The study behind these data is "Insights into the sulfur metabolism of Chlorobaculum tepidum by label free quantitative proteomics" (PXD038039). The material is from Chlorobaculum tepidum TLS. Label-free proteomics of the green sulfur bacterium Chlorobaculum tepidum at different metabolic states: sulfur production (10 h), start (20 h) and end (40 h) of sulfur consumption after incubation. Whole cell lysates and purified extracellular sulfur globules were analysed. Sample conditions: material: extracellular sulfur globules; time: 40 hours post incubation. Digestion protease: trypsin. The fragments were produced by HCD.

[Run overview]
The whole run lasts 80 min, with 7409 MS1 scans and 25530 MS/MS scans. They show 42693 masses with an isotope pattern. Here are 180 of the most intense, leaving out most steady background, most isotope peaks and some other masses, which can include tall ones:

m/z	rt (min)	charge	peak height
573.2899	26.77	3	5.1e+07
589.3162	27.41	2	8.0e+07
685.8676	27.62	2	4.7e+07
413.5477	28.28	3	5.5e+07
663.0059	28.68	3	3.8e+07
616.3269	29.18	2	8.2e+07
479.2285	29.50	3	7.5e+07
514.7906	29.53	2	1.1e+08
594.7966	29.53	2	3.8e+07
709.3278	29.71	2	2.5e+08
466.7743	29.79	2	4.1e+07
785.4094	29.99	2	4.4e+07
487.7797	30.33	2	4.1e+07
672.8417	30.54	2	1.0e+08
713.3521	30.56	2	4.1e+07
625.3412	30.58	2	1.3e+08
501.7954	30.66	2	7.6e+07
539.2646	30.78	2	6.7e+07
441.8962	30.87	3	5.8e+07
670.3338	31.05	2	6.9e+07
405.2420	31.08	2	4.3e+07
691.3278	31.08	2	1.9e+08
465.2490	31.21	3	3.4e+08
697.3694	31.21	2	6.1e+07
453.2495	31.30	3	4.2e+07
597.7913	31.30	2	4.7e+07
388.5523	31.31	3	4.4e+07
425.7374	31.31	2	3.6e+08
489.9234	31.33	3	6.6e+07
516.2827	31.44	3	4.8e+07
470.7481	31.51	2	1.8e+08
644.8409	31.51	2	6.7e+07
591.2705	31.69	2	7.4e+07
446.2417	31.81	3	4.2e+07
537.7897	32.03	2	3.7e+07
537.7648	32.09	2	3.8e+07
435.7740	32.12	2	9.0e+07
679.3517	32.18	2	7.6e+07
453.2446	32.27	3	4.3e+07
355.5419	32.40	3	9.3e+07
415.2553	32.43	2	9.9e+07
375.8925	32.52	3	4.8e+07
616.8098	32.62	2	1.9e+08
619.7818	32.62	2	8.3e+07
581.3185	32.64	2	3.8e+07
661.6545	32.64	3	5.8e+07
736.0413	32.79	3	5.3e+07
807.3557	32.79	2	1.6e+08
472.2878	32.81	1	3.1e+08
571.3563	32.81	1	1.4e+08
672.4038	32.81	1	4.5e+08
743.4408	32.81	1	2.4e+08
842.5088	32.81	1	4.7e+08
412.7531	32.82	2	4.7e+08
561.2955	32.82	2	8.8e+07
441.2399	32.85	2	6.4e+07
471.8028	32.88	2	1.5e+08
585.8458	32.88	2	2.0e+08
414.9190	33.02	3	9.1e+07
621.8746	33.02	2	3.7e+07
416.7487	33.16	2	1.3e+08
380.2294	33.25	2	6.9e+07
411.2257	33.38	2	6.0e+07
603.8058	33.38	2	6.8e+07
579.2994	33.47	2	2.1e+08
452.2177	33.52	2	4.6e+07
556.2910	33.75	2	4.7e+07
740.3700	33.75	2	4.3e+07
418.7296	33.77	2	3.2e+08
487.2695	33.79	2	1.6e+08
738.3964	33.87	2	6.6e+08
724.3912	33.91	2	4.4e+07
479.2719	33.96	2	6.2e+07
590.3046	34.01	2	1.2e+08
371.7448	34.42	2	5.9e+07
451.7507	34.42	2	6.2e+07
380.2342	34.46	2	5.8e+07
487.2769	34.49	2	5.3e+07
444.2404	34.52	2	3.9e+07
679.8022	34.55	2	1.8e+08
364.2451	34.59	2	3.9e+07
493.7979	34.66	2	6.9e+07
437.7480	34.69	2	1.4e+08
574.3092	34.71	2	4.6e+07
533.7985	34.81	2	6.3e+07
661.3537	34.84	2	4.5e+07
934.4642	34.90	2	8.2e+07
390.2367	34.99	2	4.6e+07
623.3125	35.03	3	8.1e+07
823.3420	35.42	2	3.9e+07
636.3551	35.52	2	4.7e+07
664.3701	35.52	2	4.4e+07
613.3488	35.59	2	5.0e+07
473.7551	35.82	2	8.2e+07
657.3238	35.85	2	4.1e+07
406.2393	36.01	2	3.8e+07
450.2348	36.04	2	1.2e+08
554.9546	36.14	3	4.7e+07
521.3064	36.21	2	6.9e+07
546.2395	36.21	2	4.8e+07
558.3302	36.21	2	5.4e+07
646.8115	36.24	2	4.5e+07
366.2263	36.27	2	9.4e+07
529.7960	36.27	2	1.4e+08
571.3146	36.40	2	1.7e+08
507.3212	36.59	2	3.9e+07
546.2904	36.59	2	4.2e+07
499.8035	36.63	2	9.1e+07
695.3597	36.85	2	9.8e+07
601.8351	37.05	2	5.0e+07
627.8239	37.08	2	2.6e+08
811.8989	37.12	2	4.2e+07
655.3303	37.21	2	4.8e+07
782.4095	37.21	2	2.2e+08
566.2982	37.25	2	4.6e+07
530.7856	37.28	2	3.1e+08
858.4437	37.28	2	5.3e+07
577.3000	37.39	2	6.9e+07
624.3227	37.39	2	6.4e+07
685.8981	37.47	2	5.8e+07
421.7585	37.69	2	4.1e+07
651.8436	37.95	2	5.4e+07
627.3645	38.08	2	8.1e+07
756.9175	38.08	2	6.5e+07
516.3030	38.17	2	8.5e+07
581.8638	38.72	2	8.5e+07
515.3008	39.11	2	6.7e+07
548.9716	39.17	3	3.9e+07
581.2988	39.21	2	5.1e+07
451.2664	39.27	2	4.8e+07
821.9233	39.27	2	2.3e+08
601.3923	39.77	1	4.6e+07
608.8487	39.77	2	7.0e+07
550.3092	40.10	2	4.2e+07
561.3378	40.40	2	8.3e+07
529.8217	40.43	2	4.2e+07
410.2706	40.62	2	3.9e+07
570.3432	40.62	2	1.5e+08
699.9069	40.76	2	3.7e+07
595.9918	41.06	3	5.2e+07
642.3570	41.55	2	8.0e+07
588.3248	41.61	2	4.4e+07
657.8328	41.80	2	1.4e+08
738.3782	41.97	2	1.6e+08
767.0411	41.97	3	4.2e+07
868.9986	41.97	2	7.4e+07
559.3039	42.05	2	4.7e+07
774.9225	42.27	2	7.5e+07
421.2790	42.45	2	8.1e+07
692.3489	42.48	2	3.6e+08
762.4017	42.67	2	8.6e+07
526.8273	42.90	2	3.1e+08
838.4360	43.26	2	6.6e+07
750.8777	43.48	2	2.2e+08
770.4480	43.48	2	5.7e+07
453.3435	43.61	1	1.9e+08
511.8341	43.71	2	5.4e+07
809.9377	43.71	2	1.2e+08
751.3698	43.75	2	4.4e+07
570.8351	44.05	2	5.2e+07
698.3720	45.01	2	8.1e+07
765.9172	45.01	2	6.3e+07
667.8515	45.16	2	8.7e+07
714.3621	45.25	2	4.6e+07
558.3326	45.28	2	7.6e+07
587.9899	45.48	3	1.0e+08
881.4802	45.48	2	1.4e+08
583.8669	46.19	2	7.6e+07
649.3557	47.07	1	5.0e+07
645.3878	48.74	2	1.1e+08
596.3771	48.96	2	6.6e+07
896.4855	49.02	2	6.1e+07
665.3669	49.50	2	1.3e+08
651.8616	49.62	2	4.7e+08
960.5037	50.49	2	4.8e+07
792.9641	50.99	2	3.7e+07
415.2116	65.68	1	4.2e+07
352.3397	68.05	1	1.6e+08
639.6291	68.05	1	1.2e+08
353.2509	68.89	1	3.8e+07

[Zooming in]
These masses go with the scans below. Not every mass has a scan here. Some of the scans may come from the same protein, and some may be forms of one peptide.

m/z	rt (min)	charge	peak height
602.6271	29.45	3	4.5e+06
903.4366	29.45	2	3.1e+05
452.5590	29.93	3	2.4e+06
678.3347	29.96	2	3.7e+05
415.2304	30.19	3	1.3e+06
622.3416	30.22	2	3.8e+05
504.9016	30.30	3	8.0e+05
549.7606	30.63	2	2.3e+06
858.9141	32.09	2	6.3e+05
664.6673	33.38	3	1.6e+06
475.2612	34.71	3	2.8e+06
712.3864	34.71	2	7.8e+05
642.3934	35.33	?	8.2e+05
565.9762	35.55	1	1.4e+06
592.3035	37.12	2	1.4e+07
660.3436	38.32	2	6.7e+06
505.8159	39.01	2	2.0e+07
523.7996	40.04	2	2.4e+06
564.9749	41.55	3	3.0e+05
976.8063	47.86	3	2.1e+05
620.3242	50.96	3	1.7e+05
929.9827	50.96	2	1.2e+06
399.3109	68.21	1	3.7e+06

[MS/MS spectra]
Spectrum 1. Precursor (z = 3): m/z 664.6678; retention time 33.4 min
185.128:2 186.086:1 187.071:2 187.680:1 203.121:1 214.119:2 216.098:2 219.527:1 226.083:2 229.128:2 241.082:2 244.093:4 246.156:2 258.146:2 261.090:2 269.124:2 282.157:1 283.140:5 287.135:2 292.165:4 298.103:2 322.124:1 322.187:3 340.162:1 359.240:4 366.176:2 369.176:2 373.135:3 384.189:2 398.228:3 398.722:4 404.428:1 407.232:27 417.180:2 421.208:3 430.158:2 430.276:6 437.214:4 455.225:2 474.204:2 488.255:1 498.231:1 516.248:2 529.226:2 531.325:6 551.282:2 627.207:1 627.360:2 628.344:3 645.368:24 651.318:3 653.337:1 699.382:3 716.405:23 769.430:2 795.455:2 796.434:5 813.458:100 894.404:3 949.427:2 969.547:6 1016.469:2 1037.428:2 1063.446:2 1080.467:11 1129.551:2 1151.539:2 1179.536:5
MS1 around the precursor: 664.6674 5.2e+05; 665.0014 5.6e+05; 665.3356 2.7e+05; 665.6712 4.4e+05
Candidates, best first:
* YKEMVNEEGVPANTALAR - 99%
Fragment ions: [(246.156, "y2"), (359.240, "y3"), (430.276, "y4"), (531.325, "y5"), (645.368, "y6"), (716.405, "y7"), (813.458, "y8"), (407.232, "y8^2+"), (969.547, "y10"), (292.165, "b2"), (421.208, "b3"), (651.318, "b5"), (894.404, "b7"), (1080.467, "b9"), (1179.536, "b10"), (229.128, "y2-NH3"), (627.360, "y6-H2O"), (628.344, "y6-NH3"), (699.382, "y7-NH3"), (795.455, "y8-H2O"), (796.434, "y8-NH3"), (398.228, "y8-H2O^2+"), (398.722, "y8-NH3^2+"), (1063.446, "b9-NH3"), (1151.539, "a10"), (185.128, "int AL"), (186.086, "int AN"), (187.071, "int EG"), (214.119, "int VN"), (216.098, "int NT"), (226.083, "int NE-H2O"), (244.093, "int NE"), (258.146, "int KE"), (261.090, "int EM"), (269.124, "int ANT-H2O"), (283.140, "int PAN"), (287.135, "int ANT"), (373.135, "int NEE"), (384.189, "int PANT"), (430.158, "int NEEG"), (455.225, "int PANTA"), (474.204, "int EMVN"), (488.255, "int KEMV")]

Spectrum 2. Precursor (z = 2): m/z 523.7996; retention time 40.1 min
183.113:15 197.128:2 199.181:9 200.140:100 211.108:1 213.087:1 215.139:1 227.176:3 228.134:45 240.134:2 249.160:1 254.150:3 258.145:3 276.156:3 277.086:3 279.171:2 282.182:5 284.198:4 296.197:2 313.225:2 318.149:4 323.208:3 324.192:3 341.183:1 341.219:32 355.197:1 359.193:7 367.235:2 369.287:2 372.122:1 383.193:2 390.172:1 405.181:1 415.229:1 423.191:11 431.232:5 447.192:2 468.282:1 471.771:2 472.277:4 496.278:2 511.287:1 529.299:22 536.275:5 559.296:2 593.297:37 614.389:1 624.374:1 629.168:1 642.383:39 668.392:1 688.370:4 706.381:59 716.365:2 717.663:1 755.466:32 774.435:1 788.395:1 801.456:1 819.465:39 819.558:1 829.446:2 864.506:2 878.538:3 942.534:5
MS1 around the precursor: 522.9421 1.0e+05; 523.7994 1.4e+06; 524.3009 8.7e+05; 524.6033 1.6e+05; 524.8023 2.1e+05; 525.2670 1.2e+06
Candidates, best first:
* NLIIGLM[+15.9949]EK - 99%
Fragment ions: [(276.156, "y2"), (423.191, "y3"), (536.275, "y4"), (593.297, "y5"), (706.381, "y6"), (819.465, "y7"), (228.134, "b2"), (341.219, "b3"), (258.145, "y2-H2O"), (359.193, "y3-CH4SO"), (405.181, "y3-H2O"), (472.277, "y4-CH4SO"), (529.299, "y5-CH4SO"), (642.383, "y6-CH4SO"), (688.370, "y6-H2O"), (755.466, "y7-CH4SO"), (801.456, "y7-H2O"), (211.108, "b2-NH3"), (323.208, "b3-H2O"), (324.192, "b3-NH3"), (200.140, "a2"), (313.225, "a3"), (199.181, "int LI-CO"), (227.176, "int LI"), (277.086, "int M[+15.9949]E"), (284.198, "int IIG"), (318.149, "int GLM[+15.9949]"), (390.172, "int LM[+15.9949]E"), (431.232, "int IGLM[+15.9949]"), (447.192, "int GLM[+15.9949]E")]

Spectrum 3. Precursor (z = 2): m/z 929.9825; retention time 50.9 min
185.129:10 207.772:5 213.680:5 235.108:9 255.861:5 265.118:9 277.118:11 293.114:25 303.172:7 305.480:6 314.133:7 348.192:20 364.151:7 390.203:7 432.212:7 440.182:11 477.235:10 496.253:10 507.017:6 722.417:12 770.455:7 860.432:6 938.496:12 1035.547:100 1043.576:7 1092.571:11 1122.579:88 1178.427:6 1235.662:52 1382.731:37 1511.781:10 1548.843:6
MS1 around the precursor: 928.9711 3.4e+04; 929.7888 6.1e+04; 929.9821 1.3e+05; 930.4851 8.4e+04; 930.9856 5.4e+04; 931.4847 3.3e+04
Candidates, best first:
* LAYEFLSPSEIISYAR - 99%
Fragment ions: [(496.253, "y4"), (722.417, "y6"), (938.496, "y8"), (1035.547, "y9"), (1122.579, "y10"), (1235.662, "y11"), (1382.731, "y12"), (1511.781, "y13"), (185.129, "b2"), (348.192, "b3"), (477.235, "b4"), (235.108, "int AY"), (265.118, "int YE-CO"), (277.118, "int EF"), (293.114, "int YE"), (314.133, "int PSE"), (364.151, "int AYE"), (390.203, "int EFL"), (440.182, "int YEF")]

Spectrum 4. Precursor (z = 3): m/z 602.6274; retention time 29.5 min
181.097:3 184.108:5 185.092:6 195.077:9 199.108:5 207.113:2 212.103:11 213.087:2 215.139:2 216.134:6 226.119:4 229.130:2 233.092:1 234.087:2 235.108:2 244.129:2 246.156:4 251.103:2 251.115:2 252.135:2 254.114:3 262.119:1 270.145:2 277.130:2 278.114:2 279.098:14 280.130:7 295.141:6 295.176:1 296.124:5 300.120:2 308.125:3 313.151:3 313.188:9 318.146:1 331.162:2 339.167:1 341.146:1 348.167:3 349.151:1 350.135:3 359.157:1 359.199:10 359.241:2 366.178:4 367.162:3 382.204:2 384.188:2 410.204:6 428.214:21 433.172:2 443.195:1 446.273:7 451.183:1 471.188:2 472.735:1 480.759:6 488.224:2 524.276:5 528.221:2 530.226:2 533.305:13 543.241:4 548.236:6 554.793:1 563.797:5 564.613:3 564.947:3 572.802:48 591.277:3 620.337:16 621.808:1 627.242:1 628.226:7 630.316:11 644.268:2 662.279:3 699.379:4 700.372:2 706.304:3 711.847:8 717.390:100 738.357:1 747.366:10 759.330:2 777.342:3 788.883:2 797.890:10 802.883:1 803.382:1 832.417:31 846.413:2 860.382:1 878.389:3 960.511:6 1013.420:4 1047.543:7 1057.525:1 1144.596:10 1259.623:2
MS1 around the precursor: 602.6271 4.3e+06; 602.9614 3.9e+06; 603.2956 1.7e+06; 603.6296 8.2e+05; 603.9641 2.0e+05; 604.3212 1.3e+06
Candidates, best first:
* NPTAYDPSKDPSSSLAR - 99%
Fragment ions: [(246.156, "y2"), (359.241, "y3"), (446.273, "y4"), (533.305, "y5"), (620.337, "y6"), (717.390, "y7"), (359.199, "y7^2+"), (832.417, "y8"), (960.511, "y9"), (480.759, "y9^2+"), (1047.543, "y10"), (524.276, "y10^2+"), (1144.596, "y11"), (572.802, "y11^2+"), (1259.623, "y12"), (630.316, "y12^2+"), (711.847, "y13^2+"), (747.366, "y14^2+"), (797.890, "y15^2+"), (846.413, "y16^2+"), (564.613, "y16^3+"), (212.103, "b2"), (313.151, "b3"), (384.188, "b4"), (662.279, "b6"), (759.330, "b7"), (229.130, "y2-NH3"), (699.379, "y7-H2O"), (563.797, "y11-H2O^2+"), (621.808, "y12-NH3^2+"), (738.357, "y14-H2O^2+"), (788.883, "y15-H2O^2+"), (195.077, "b2-NH3"), (295.141, "b3-H2O"), (296.124, "b3-NH3"), (366.178, "b4-H2O"), (367.162, "b4-NH3"), (530.226, "b5-NH3"), (644.268, "b6-H2O"), (184.108, "a2"), (181.097, "int PT-H2O"), (185.092, "int PS"), (199.108, "int PT"), (207.113, "int AY-CO"), (213.087, "int DP"), (216.134, "int SK"), (235.108, "int AY"), (244.129, "int KD"), (251.103, "int YD-CO"), (252.135, "int PTA-H2O"), (270.145, "int PTA"), (279.098, "int YD"), (295.176, "int PSK-H2O"), (300.120, "int DPS"), (313.188, "int PSK"), (331.162, "int SKD"), (350.135, "int AYD"), (359.157, "int PSSS"), (428.214, "int DPSK"), (451.183, "int TAYD"), (548.236, "int PTAYD"), (564.947, "y16^3+ iso1")]

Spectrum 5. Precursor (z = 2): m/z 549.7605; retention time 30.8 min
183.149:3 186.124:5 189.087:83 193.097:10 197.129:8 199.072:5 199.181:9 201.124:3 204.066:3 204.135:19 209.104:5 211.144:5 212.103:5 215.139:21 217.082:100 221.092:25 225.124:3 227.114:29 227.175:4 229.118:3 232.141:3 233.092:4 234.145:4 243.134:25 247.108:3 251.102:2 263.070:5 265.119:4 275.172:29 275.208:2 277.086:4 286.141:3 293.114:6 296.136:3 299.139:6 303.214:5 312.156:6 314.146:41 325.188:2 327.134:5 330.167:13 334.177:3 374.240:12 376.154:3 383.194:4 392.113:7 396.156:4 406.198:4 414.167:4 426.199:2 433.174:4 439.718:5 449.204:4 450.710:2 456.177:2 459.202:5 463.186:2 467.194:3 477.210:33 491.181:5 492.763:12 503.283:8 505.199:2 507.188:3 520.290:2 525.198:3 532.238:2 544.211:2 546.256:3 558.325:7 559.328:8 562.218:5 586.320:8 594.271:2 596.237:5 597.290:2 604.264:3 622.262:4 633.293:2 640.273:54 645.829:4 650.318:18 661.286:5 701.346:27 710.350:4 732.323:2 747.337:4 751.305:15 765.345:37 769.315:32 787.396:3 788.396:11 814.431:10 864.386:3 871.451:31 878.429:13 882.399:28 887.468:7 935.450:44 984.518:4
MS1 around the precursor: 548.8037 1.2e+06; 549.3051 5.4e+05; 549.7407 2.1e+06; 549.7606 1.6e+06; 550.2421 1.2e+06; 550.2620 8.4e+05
Candidates, best first:
* YGLDM[+15.9949]EVAGK - 99%
Fragment ions: [(204.135, "y2"), (275.172, "y3"), (374.240, "y4"), (503.283, "y5"), (650.318, "y6"), (765.345, "y7"), (878.429, "y8"), (439.718, "y8^2+"), (935.450, "y9"), (221.092, "b2"), (334.177, "b3"), (449.204, "b4"), (596.237, "b5"), (186.124, "y2-H2O"), (586.320, "y6-CH4SO"), (633.293, "y6-NH3"), (701.346, "y7-CH4SO"), (747.337, "y7-H2O"), (814.431, "y8-CH4SO"), (871.451, "y9-CH4SO"), (532.238, "b5-CH4SO"), (661.286, "b6-CH4SO"), (193.097, "a2"), (286.141, "int GLD"), (376.154, "int LDM[+15.9949]"), (392.113, "int DM[+15.9949]E"), (433.174, "int GLDM[+15.9949]"), (491.181, "int DM[+15.9949]EV"), (505.199, "int LDM[+15.9949]E")]
Probable co-eluting peptide: SELEYYSAH (2+), giving b2 217.082, y2 227.114, y3 314.146, b3 330.167, y4 477.210, y5 640.273, y6 769.315, y7 882.399

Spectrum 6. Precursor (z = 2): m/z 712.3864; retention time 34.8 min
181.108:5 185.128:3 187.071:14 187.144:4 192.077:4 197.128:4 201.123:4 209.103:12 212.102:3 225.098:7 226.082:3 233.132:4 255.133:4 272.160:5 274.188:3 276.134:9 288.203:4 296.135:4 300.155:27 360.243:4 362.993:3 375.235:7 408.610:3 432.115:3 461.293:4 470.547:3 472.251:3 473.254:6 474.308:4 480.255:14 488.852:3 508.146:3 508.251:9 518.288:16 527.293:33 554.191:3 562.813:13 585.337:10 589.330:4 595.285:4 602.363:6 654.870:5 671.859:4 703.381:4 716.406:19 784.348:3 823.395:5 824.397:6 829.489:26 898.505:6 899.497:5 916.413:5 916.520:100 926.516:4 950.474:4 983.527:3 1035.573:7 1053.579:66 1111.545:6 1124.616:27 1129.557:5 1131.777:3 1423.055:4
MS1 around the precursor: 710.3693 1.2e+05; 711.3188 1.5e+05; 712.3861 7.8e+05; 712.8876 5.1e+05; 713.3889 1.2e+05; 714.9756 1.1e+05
Candidates, best first:
* DALAHSLNQVTVR - 99%
Fragment ions: [(274.188, "y2"), (375.235, "y3"), (474.308, "y4"), (602.363, "y5"), (716.406, "y6"), (829.489, "y7"), (916.520, "y8"), (1053.579, "y9"), (527.293, "y9^2+"), (1124.616, "y10"), (562.813, "y10^2+"), (654.870, "y12^2+"), (187.071, "b2"), (300.155, "b3"), (508.251, "b5"), (595.285, "b6"), (950.474, "b9"), (585.337, "y5-NH3"), (898.505, "y8-H2O"), (899.497, "y8-NH3"), (1035.573, "y9-H2O"), (518.288, "y9-H2O^2+"), (272.160, "a3"), (480.255, "a5"), (703.381, "parent-H2O^2+"), (181.108, "int AH-CO"), (185.128, "int AL"), (201.123, "int SL"), (209.103, "int AH"), (225.098, "int HS"), (296.135, "int AHS")]

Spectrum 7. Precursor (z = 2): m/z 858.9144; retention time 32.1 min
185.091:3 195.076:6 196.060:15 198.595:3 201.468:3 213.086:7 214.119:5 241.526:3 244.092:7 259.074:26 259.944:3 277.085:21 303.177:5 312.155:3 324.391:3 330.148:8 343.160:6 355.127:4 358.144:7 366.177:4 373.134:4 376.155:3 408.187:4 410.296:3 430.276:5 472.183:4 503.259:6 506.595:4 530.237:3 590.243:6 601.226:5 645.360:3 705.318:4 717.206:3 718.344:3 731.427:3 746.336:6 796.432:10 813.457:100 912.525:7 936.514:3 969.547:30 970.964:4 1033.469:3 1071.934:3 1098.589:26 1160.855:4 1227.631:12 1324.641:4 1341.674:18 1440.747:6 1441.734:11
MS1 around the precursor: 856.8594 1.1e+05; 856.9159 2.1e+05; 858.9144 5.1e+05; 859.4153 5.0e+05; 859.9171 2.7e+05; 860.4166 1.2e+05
Against scan 1, the neutral mass is about 275.17 Da lighter. Recurring here: scan 1's y4, y8 and y10. Shifted by that mass: that scan's b5 to 376.155 (b3 here).
Candidates, best first:
* EM[+15.9949]VNEEGVPANTALAR - 99%
Fragment ions: [(430.276, "y4"), (813.457, "y8"), (912.525, "y9"), (969.547, "y10"), (1098.589, "y11"), (1227.631, "y12"), (1341.674, "y13"), (1440.747, "y14"), (277.085, "b2"), (376.155, "b3"), (796.432, "y8-NH3"), (1324.641, "y13-NH3"), (213.086, "b2-CH4SO"), (259.074, "b2-H2O"), (312.155, "b3-CH4SO"), (358.144, "b3-H2O"), (472.183, "b4-H2O"), (601.226, "b5-H2O"), (214.119, "int VN"), (244.092, "int NE"), (343.160, "int VNE"), (355.127, "int NEE-H2O"), (373.134, "int NEE")]

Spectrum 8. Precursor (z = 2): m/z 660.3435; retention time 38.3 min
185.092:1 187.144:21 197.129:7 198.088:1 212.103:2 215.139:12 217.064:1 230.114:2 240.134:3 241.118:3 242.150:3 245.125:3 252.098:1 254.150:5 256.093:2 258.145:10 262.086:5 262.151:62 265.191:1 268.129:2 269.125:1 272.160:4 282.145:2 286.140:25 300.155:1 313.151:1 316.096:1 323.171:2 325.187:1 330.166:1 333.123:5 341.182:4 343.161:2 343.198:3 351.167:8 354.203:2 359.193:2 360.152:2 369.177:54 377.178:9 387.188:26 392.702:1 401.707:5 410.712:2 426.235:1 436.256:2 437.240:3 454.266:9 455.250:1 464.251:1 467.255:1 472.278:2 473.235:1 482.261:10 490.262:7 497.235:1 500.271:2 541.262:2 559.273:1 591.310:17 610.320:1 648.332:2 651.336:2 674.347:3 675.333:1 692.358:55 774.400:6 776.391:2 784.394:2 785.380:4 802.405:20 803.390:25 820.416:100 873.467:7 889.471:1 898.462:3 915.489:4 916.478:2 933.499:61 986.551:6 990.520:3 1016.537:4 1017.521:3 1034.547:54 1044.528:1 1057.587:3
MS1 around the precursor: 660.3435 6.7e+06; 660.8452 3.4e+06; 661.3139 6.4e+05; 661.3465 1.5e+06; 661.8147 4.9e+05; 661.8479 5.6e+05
Candidates, best first:
* DGLTIQTTLDSR - 99%
Fragment ions: [(262.151, "y2"), (377.178, "y3"), (490.262, "y4"), (591.310, "y5"), (692.358, "y6"), (820.416, "y7"), (410.712, "y7^2+"), (933.499, "y8"), (467.255, "y8^2+"), (1034.547, "y9"), (286.140, "b3"), (387.188, "b4"), (500.271, "b5"), (245.125, "y2-NH3"), (360.152, "y3-NH3"), (473.235, "y4-NH3"), (674.347, "y6-H2O"), (675.333, "y6-NH3"), (802.405, "y7-H2O"), (803.390, "y7-NH3"), (401.707, "y7-H2O^2+"), (915.489, "y8-H2O"), (916.478, "y8-NH3"), (1016.537, "y9-H2O"), (1017.521, "y9-NH3"), (268.129, "b3-H2O"), (369.177, "b4-H2O"), (482.261, "b5-H2O"), (610.320, "b6-H2O"), (258.145, "a3"), (359.193, "a4"), (472.278, "a5"), (651.336, "parent-H2O^2+"), (187.144, "int LT-CO"), (197.129, "int LT-H2O"), (212.103, "int QT-H2O"), (215.139, "int LT"), (230.114, "int QT"), (242.150, "int IQ"), (254.150, "int GLT-H2O"), (272.160, "int GLT"), (325.187, "int TIQ-H2O"), (330.166, "int TLD"), (343.198, "int TIQ")]

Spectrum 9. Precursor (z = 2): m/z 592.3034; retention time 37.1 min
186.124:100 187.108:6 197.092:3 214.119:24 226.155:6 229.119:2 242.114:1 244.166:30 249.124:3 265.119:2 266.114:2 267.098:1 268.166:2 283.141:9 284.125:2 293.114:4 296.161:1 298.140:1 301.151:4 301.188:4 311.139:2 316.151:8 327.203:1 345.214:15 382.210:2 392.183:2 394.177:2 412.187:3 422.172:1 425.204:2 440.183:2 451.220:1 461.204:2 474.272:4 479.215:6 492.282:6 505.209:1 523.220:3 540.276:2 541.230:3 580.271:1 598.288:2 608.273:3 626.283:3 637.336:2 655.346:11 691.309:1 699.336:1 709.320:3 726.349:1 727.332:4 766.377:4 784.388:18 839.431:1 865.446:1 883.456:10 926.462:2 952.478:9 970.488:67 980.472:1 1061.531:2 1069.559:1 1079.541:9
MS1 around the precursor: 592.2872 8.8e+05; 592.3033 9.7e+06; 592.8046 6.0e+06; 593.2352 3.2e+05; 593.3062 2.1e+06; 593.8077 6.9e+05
Candidates, best first:
* NVSVEYFTPK - 99%
Fragment ions: [(244.166, "y2"), (345.214, "y3"), (492.282, "y4"), (655.346, "y5"), (784.388, "y6"), (883.456, "y7"), (970.488, "y8"), (1069.559, "y9"), (214.119, "b2"), (301.151, "b3"), (226.155, "y2-H2O"), (327.203, "y3-H2O"), (474.272, "y4-H2O"), (637.336, "y5-H2O"), (766.377, "y6-H2O"), (865.446, "y7-H2O"), (952.478, "y8-H2O"), (197.092, "b2-NH3"), (283.141, "b3-H2O"), (284.125, "b3-NH3"), (382.210, "b4-H2O"), (186.124, "a2"), (187.108, "int VS"), (229.119, "int VE"), (249.124, "int FT"), (265.119, "int EY-CO"), (293.114, "int EY"), (298.140, "int SVE-H2O"), (311.139, "int YF"), (316.151, "int SVE"), (392.183, "int VEY"), (394.177, "int YFT-H2O"), (412.187, "int YFT"), (422.172, "int EYF-H2O"), (440.183, "int EYF"), (479.215, "int SVEY"), (541.230, "int EYFT")]

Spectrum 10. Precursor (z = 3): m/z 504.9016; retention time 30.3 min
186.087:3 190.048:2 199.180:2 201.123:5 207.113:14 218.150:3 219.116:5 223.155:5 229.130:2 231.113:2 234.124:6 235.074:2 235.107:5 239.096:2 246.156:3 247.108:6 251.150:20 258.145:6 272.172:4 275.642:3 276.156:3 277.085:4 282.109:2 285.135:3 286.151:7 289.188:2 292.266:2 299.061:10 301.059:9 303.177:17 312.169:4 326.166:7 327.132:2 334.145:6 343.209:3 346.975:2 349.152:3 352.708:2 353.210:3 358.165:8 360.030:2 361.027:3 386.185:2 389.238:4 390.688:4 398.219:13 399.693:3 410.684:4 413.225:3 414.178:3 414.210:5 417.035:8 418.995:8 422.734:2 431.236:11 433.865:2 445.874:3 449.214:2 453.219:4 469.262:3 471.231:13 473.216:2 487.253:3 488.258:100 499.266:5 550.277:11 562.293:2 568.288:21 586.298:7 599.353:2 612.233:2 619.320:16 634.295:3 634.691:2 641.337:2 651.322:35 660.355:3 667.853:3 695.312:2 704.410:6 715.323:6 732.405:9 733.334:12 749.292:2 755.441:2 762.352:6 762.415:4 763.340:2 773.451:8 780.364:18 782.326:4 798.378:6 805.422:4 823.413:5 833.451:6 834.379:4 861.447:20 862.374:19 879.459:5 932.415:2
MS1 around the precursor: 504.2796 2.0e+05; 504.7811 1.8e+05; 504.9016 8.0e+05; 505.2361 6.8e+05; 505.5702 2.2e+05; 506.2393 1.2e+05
Candidates, best first:
* IHFTSM[+15.9949]EYGQGAR - 99%
Fragment ions: [(246.156, "y2"), (303.177, "y3"), (431.236, "y4"), (488.258, "y5"), (651.322, "y6"), (326.166, "y6^2+"), (780.364, "y7"), (390.688, "y7^2+"), (251.150, "b2"), (398.219, "b3"), (499.266, "b4"), (586.298, "b5"), (733.334, "b6"), (862.374, "b7"), (229.130, "y2-NH3"), (286.151, "y3-NH3"), (413.225, "y4-H2O"), (414.210, "y4-NH3"), (471.231, "y5-NH3"), (634.295, "y6-NH3"), (762.352, "y7-H2O"), (763.340, "y7-NH3"), (568.288, "b5-H2O"), (715.323, "b6-H2O"), (358.165, "b6-H2O^2+"), (798.378, "b7-CH4SO"), (223.155, "a2"), (834.379, "a7"), (186.087, "int GQ"), (235.074, "int SM[+15.9949]"), (277.085, "int M[+15.9949]E"), (285.135, "int HF"), (349.152, "int YGQ"), (386.185, "int HFT"), (473.216, "int HFTS")]

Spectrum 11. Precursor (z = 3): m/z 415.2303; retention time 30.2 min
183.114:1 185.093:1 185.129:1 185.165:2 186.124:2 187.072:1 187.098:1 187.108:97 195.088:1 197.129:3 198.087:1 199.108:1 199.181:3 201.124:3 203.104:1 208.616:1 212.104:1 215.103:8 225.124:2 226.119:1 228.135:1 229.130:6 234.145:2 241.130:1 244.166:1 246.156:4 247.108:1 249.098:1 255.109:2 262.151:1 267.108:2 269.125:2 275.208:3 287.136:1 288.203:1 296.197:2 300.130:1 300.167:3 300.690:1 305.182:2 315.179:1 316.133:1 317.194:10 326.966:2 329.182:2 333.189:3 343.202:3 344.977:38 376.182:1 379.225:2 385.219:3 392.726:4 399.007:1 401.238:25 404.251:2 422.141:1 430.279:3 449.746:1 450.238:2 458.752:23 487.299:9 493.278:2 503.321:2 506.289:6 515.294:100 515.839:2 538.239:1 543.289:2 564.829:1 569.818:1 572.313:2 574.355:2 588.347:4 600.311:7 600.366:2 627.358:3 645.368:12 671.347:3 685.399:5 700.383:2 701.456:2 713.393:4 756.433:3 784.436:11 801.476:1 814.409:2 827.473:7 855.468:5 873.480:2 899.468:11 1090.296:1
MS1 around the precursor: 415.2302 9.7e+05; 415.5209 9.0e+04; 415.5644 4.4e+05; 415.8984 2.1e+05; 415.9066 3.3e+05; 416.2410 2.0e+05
Candidates, best first:
* DVIDRGTGIAAR - 99%
Fragment ions: [(246.156, "y2"), (317.194, "y3"), (430.279, "y4"), (487.299, "y5"), (588.347, "y6"), (645.368, "y7"), (801.476, "y8"), (401.238, "y8^2+"), (458.752, "y9^2+"), (515.294, "y10^2+"), (564.829, "y11^2+"), (215.103, "b2"), (814.409, "b8"), (229.130, "y2-NH3"), (627.358, "y7-H2O"), (784.436, "y8-NH3"), (392.726, "y8-NH3^2+"), (899.468, "y9-NH3"), (449.746, "y9-H2O^2+"), (450.238, "y9-NH3^2+"), (506.289, "y10-H2O^2+"), (187.108, "a2"), (185.129, "int IA"), (315.179, "int RGT"), (329.182, "int GTGI"), (385.219, "int IDR")]

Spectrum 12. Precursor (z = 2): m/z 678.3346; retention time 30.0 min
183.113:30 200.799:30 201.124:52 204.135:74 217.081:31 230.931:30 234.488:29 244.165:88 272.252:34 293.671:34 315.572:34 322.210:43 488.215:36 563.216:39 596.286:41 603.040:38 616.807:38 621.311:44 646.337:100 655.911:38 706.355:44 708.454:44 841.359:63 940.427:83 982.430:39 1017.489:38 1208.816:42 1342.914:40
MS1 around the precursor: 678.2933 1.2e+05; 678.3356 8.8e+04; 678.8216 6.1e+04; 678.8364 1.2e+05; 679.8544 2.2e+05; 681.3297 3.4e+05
Candidates, best first:
* TRYGLDM[+15.9949]EVAGK - 90%
Fragment ions: [(204.135, "y2"), (706.355, "b6"), (982.430, "b8"), (596.286, "b11-H2O^2+"), (646.337, "parent-CH4SO^2+")]

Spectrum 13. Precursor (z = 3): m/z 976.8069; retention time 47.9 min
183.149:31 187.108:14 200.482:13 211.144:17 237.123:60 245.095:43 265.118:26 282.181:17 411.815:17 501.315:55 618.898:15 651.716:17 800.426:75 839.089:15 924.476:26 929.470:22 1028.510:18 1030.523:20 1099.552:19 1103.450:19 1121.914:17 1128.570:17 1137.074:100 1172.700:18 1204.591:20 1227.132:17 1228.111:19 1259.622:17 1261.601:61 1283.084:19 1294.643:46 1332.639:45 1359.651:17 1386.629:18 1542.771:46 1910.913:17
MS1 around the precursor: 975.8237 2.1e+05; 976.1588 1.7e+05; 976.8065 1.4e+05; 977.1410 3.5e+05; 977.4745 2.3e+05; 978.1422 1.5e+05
Candidates, best first:
* TYFPM[+15.9949]PDNVIAVPIAGSSTEPSDVLNR with a sodium ion in place of a proton (+21.982 Da); the site is not settled - 35%
* TYFP[+15.9949]MPDNVIAVPIAGSSTEPSDVLNR, carrying a sodium ion in place of a proton (+21.982 Da) at an undetermined site - 5%
The fragments leave the site open.
Fragment ions (top candidate): [(501.315, "y4"), (800.426, "y7"), (929.470, "y8"), (1030.523, "y9"), (1204.591, "y11"), (1261.601, "y12"), (1332.639, "y13"), (1542.771, "y15"), (1137.074, "y22^2+"), (265.118, "b2"), (1103.450, "b9"), (1386.629, "b12"), (1128.570, "y22-NH3^2+"), (237.123, "a2"), (183.149, "int PI-CO"), (211.144, "int PI"), (245.095, "int PM[+15.9949]"), (282.181, "int PIA")]

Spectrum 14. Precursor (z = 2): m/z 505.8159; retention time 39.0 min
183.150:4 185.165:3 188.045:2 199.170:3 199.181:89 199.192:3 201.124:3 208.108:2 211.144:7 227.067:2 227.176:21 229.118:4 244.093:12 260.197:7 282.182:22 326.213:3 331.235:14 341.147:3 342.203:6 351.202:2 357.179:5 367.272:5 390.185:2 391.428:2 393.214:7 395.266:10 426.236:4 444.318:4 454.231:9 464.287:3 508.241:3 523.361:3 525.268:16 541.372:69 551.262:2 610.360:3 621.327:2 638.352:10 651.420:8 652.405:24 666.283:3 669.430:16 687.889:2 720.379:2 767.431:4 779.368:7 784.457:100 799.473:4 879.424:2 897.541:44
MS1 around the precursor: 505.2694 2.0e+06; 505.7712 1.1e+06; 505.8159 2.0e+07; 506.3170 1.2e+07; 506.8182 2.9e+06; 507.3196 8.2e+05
Candidates, best first:
* ILDQPLALK - 99%
Fragment ions: [(260.197, "y2"), (331.235, "y3"), (444.318, "y4"), (541.372, "y5"), (669.430, "y6"), (784.457, "y7"), (897.541, "y8"), (227.176, "b2"), (342.203, "b3"), (652.405, "y6-NH3"), (767.431, "y7-NH3"), (199.181, "a2"), (183.150, "int PL-CO"), (201.124, "int LD-CO"), (211.144, "int PL"), (229.118, "int LD"), (244.093, "int DQ"), (282.182, "int PLA"), (341.147, "int DQP"), (357.179, "int LDQ"), (395.266, "int PLAL"), (454.231, "int LDQP")]

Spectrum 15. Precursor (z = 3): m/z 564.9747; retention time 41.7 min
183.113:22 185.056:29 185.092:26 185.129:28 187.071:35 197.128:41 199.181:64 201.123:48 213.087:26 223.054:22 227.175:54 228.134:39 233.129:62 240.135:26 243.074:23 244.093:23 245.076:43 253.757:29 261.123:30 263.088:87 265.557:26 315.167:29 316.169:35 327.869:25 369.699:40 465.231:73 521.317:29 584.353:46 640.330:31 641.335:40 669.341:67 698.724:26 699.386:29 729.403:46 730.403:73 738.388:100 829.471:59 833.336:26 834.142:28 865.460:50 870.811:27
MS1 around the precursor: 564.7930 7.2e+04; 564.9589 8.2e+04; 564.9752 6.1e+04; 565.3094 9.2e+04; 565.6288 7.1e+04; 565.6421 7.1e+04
Candidates, best first:
* VQMALIALDPSNGHVK - 60%
Fragment ions: [(641.335, "y6"), (738.388, "y7"), (369.699, "y7^2+"), (228.134, "b2")]

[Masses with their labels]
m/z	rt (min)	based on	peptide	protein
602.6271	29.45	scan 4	NPTAYDPSKDPSSSLAR	ponA
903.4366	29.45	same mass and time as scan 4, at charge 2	NPTAYDPSKDPSSSLAR	ponA
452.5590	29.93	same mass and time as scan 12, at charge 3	TRYGLDM[+15.9949]EVAGK	ponA
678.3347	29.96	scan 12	TRYGLDM[+15.9949]EVAGK	ponA
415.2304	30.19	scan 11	DVIDRGTGIAAR	ponA
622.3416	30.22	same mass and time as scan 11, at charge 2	DVIDRGTGIAAR	ponA
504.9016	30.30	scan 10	IHFTSM[+15.9949]EYGQGAR	ponA
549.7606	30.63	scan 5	YGLDM[+15.9949]EVAGK	ponA
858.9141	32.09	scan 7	EM[+15.9949]VNEEGVPANTALAR	ponA
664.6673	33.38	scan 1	YKEMVNEEGVPANTALAR	ponA
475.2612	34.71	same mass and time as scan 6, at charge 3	DALAHSLNQVTVR	ponA
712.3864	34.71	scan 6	DALAHSLNQVTVR	ponA
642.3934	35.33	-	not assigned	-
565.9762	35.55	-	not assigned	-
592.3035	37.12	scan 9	NVSVEYFTPK	ponA
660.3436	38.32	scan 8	DGLTIQTTLDSR	ponA
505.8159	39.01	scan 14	ILDQPLALK	ponA
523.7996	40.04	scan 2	NLIIGLM[+15.9949]EK	ponA
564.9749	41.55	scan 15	VQMALIALDPSNGHVK (uncertain)	ponA, if the peptide is right
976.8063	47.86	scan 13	TYFPM[+15.9949]PDNVIAVPIAGSSTEPSDVLNR with a sodium ion in place of a proton (+21.982 Da); the site is not settled (only a guess)	ponA, if the peptide is right
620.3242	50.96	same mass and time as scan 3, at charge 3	LAYEFLSPSEIISYAR	ponA
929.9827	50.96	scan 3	LAYEFLSPSEIISYAR	ponA
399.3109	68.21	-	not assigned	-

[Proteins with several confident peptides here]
- Scans 1, 2, 3, 4, 5, 6, 7, 8, 9, 10, 11, 12 and 14: 13 peptides of Penicillin-binding protein 1 (ponA, Q8KFZ4). These scans cover residues 205-221, 223-231, 286-297, 338-355, 438-446, 470-498, 579-602, 634-646 and 697-706 of its 763 residues. Scans 13 and 15 may belong here too.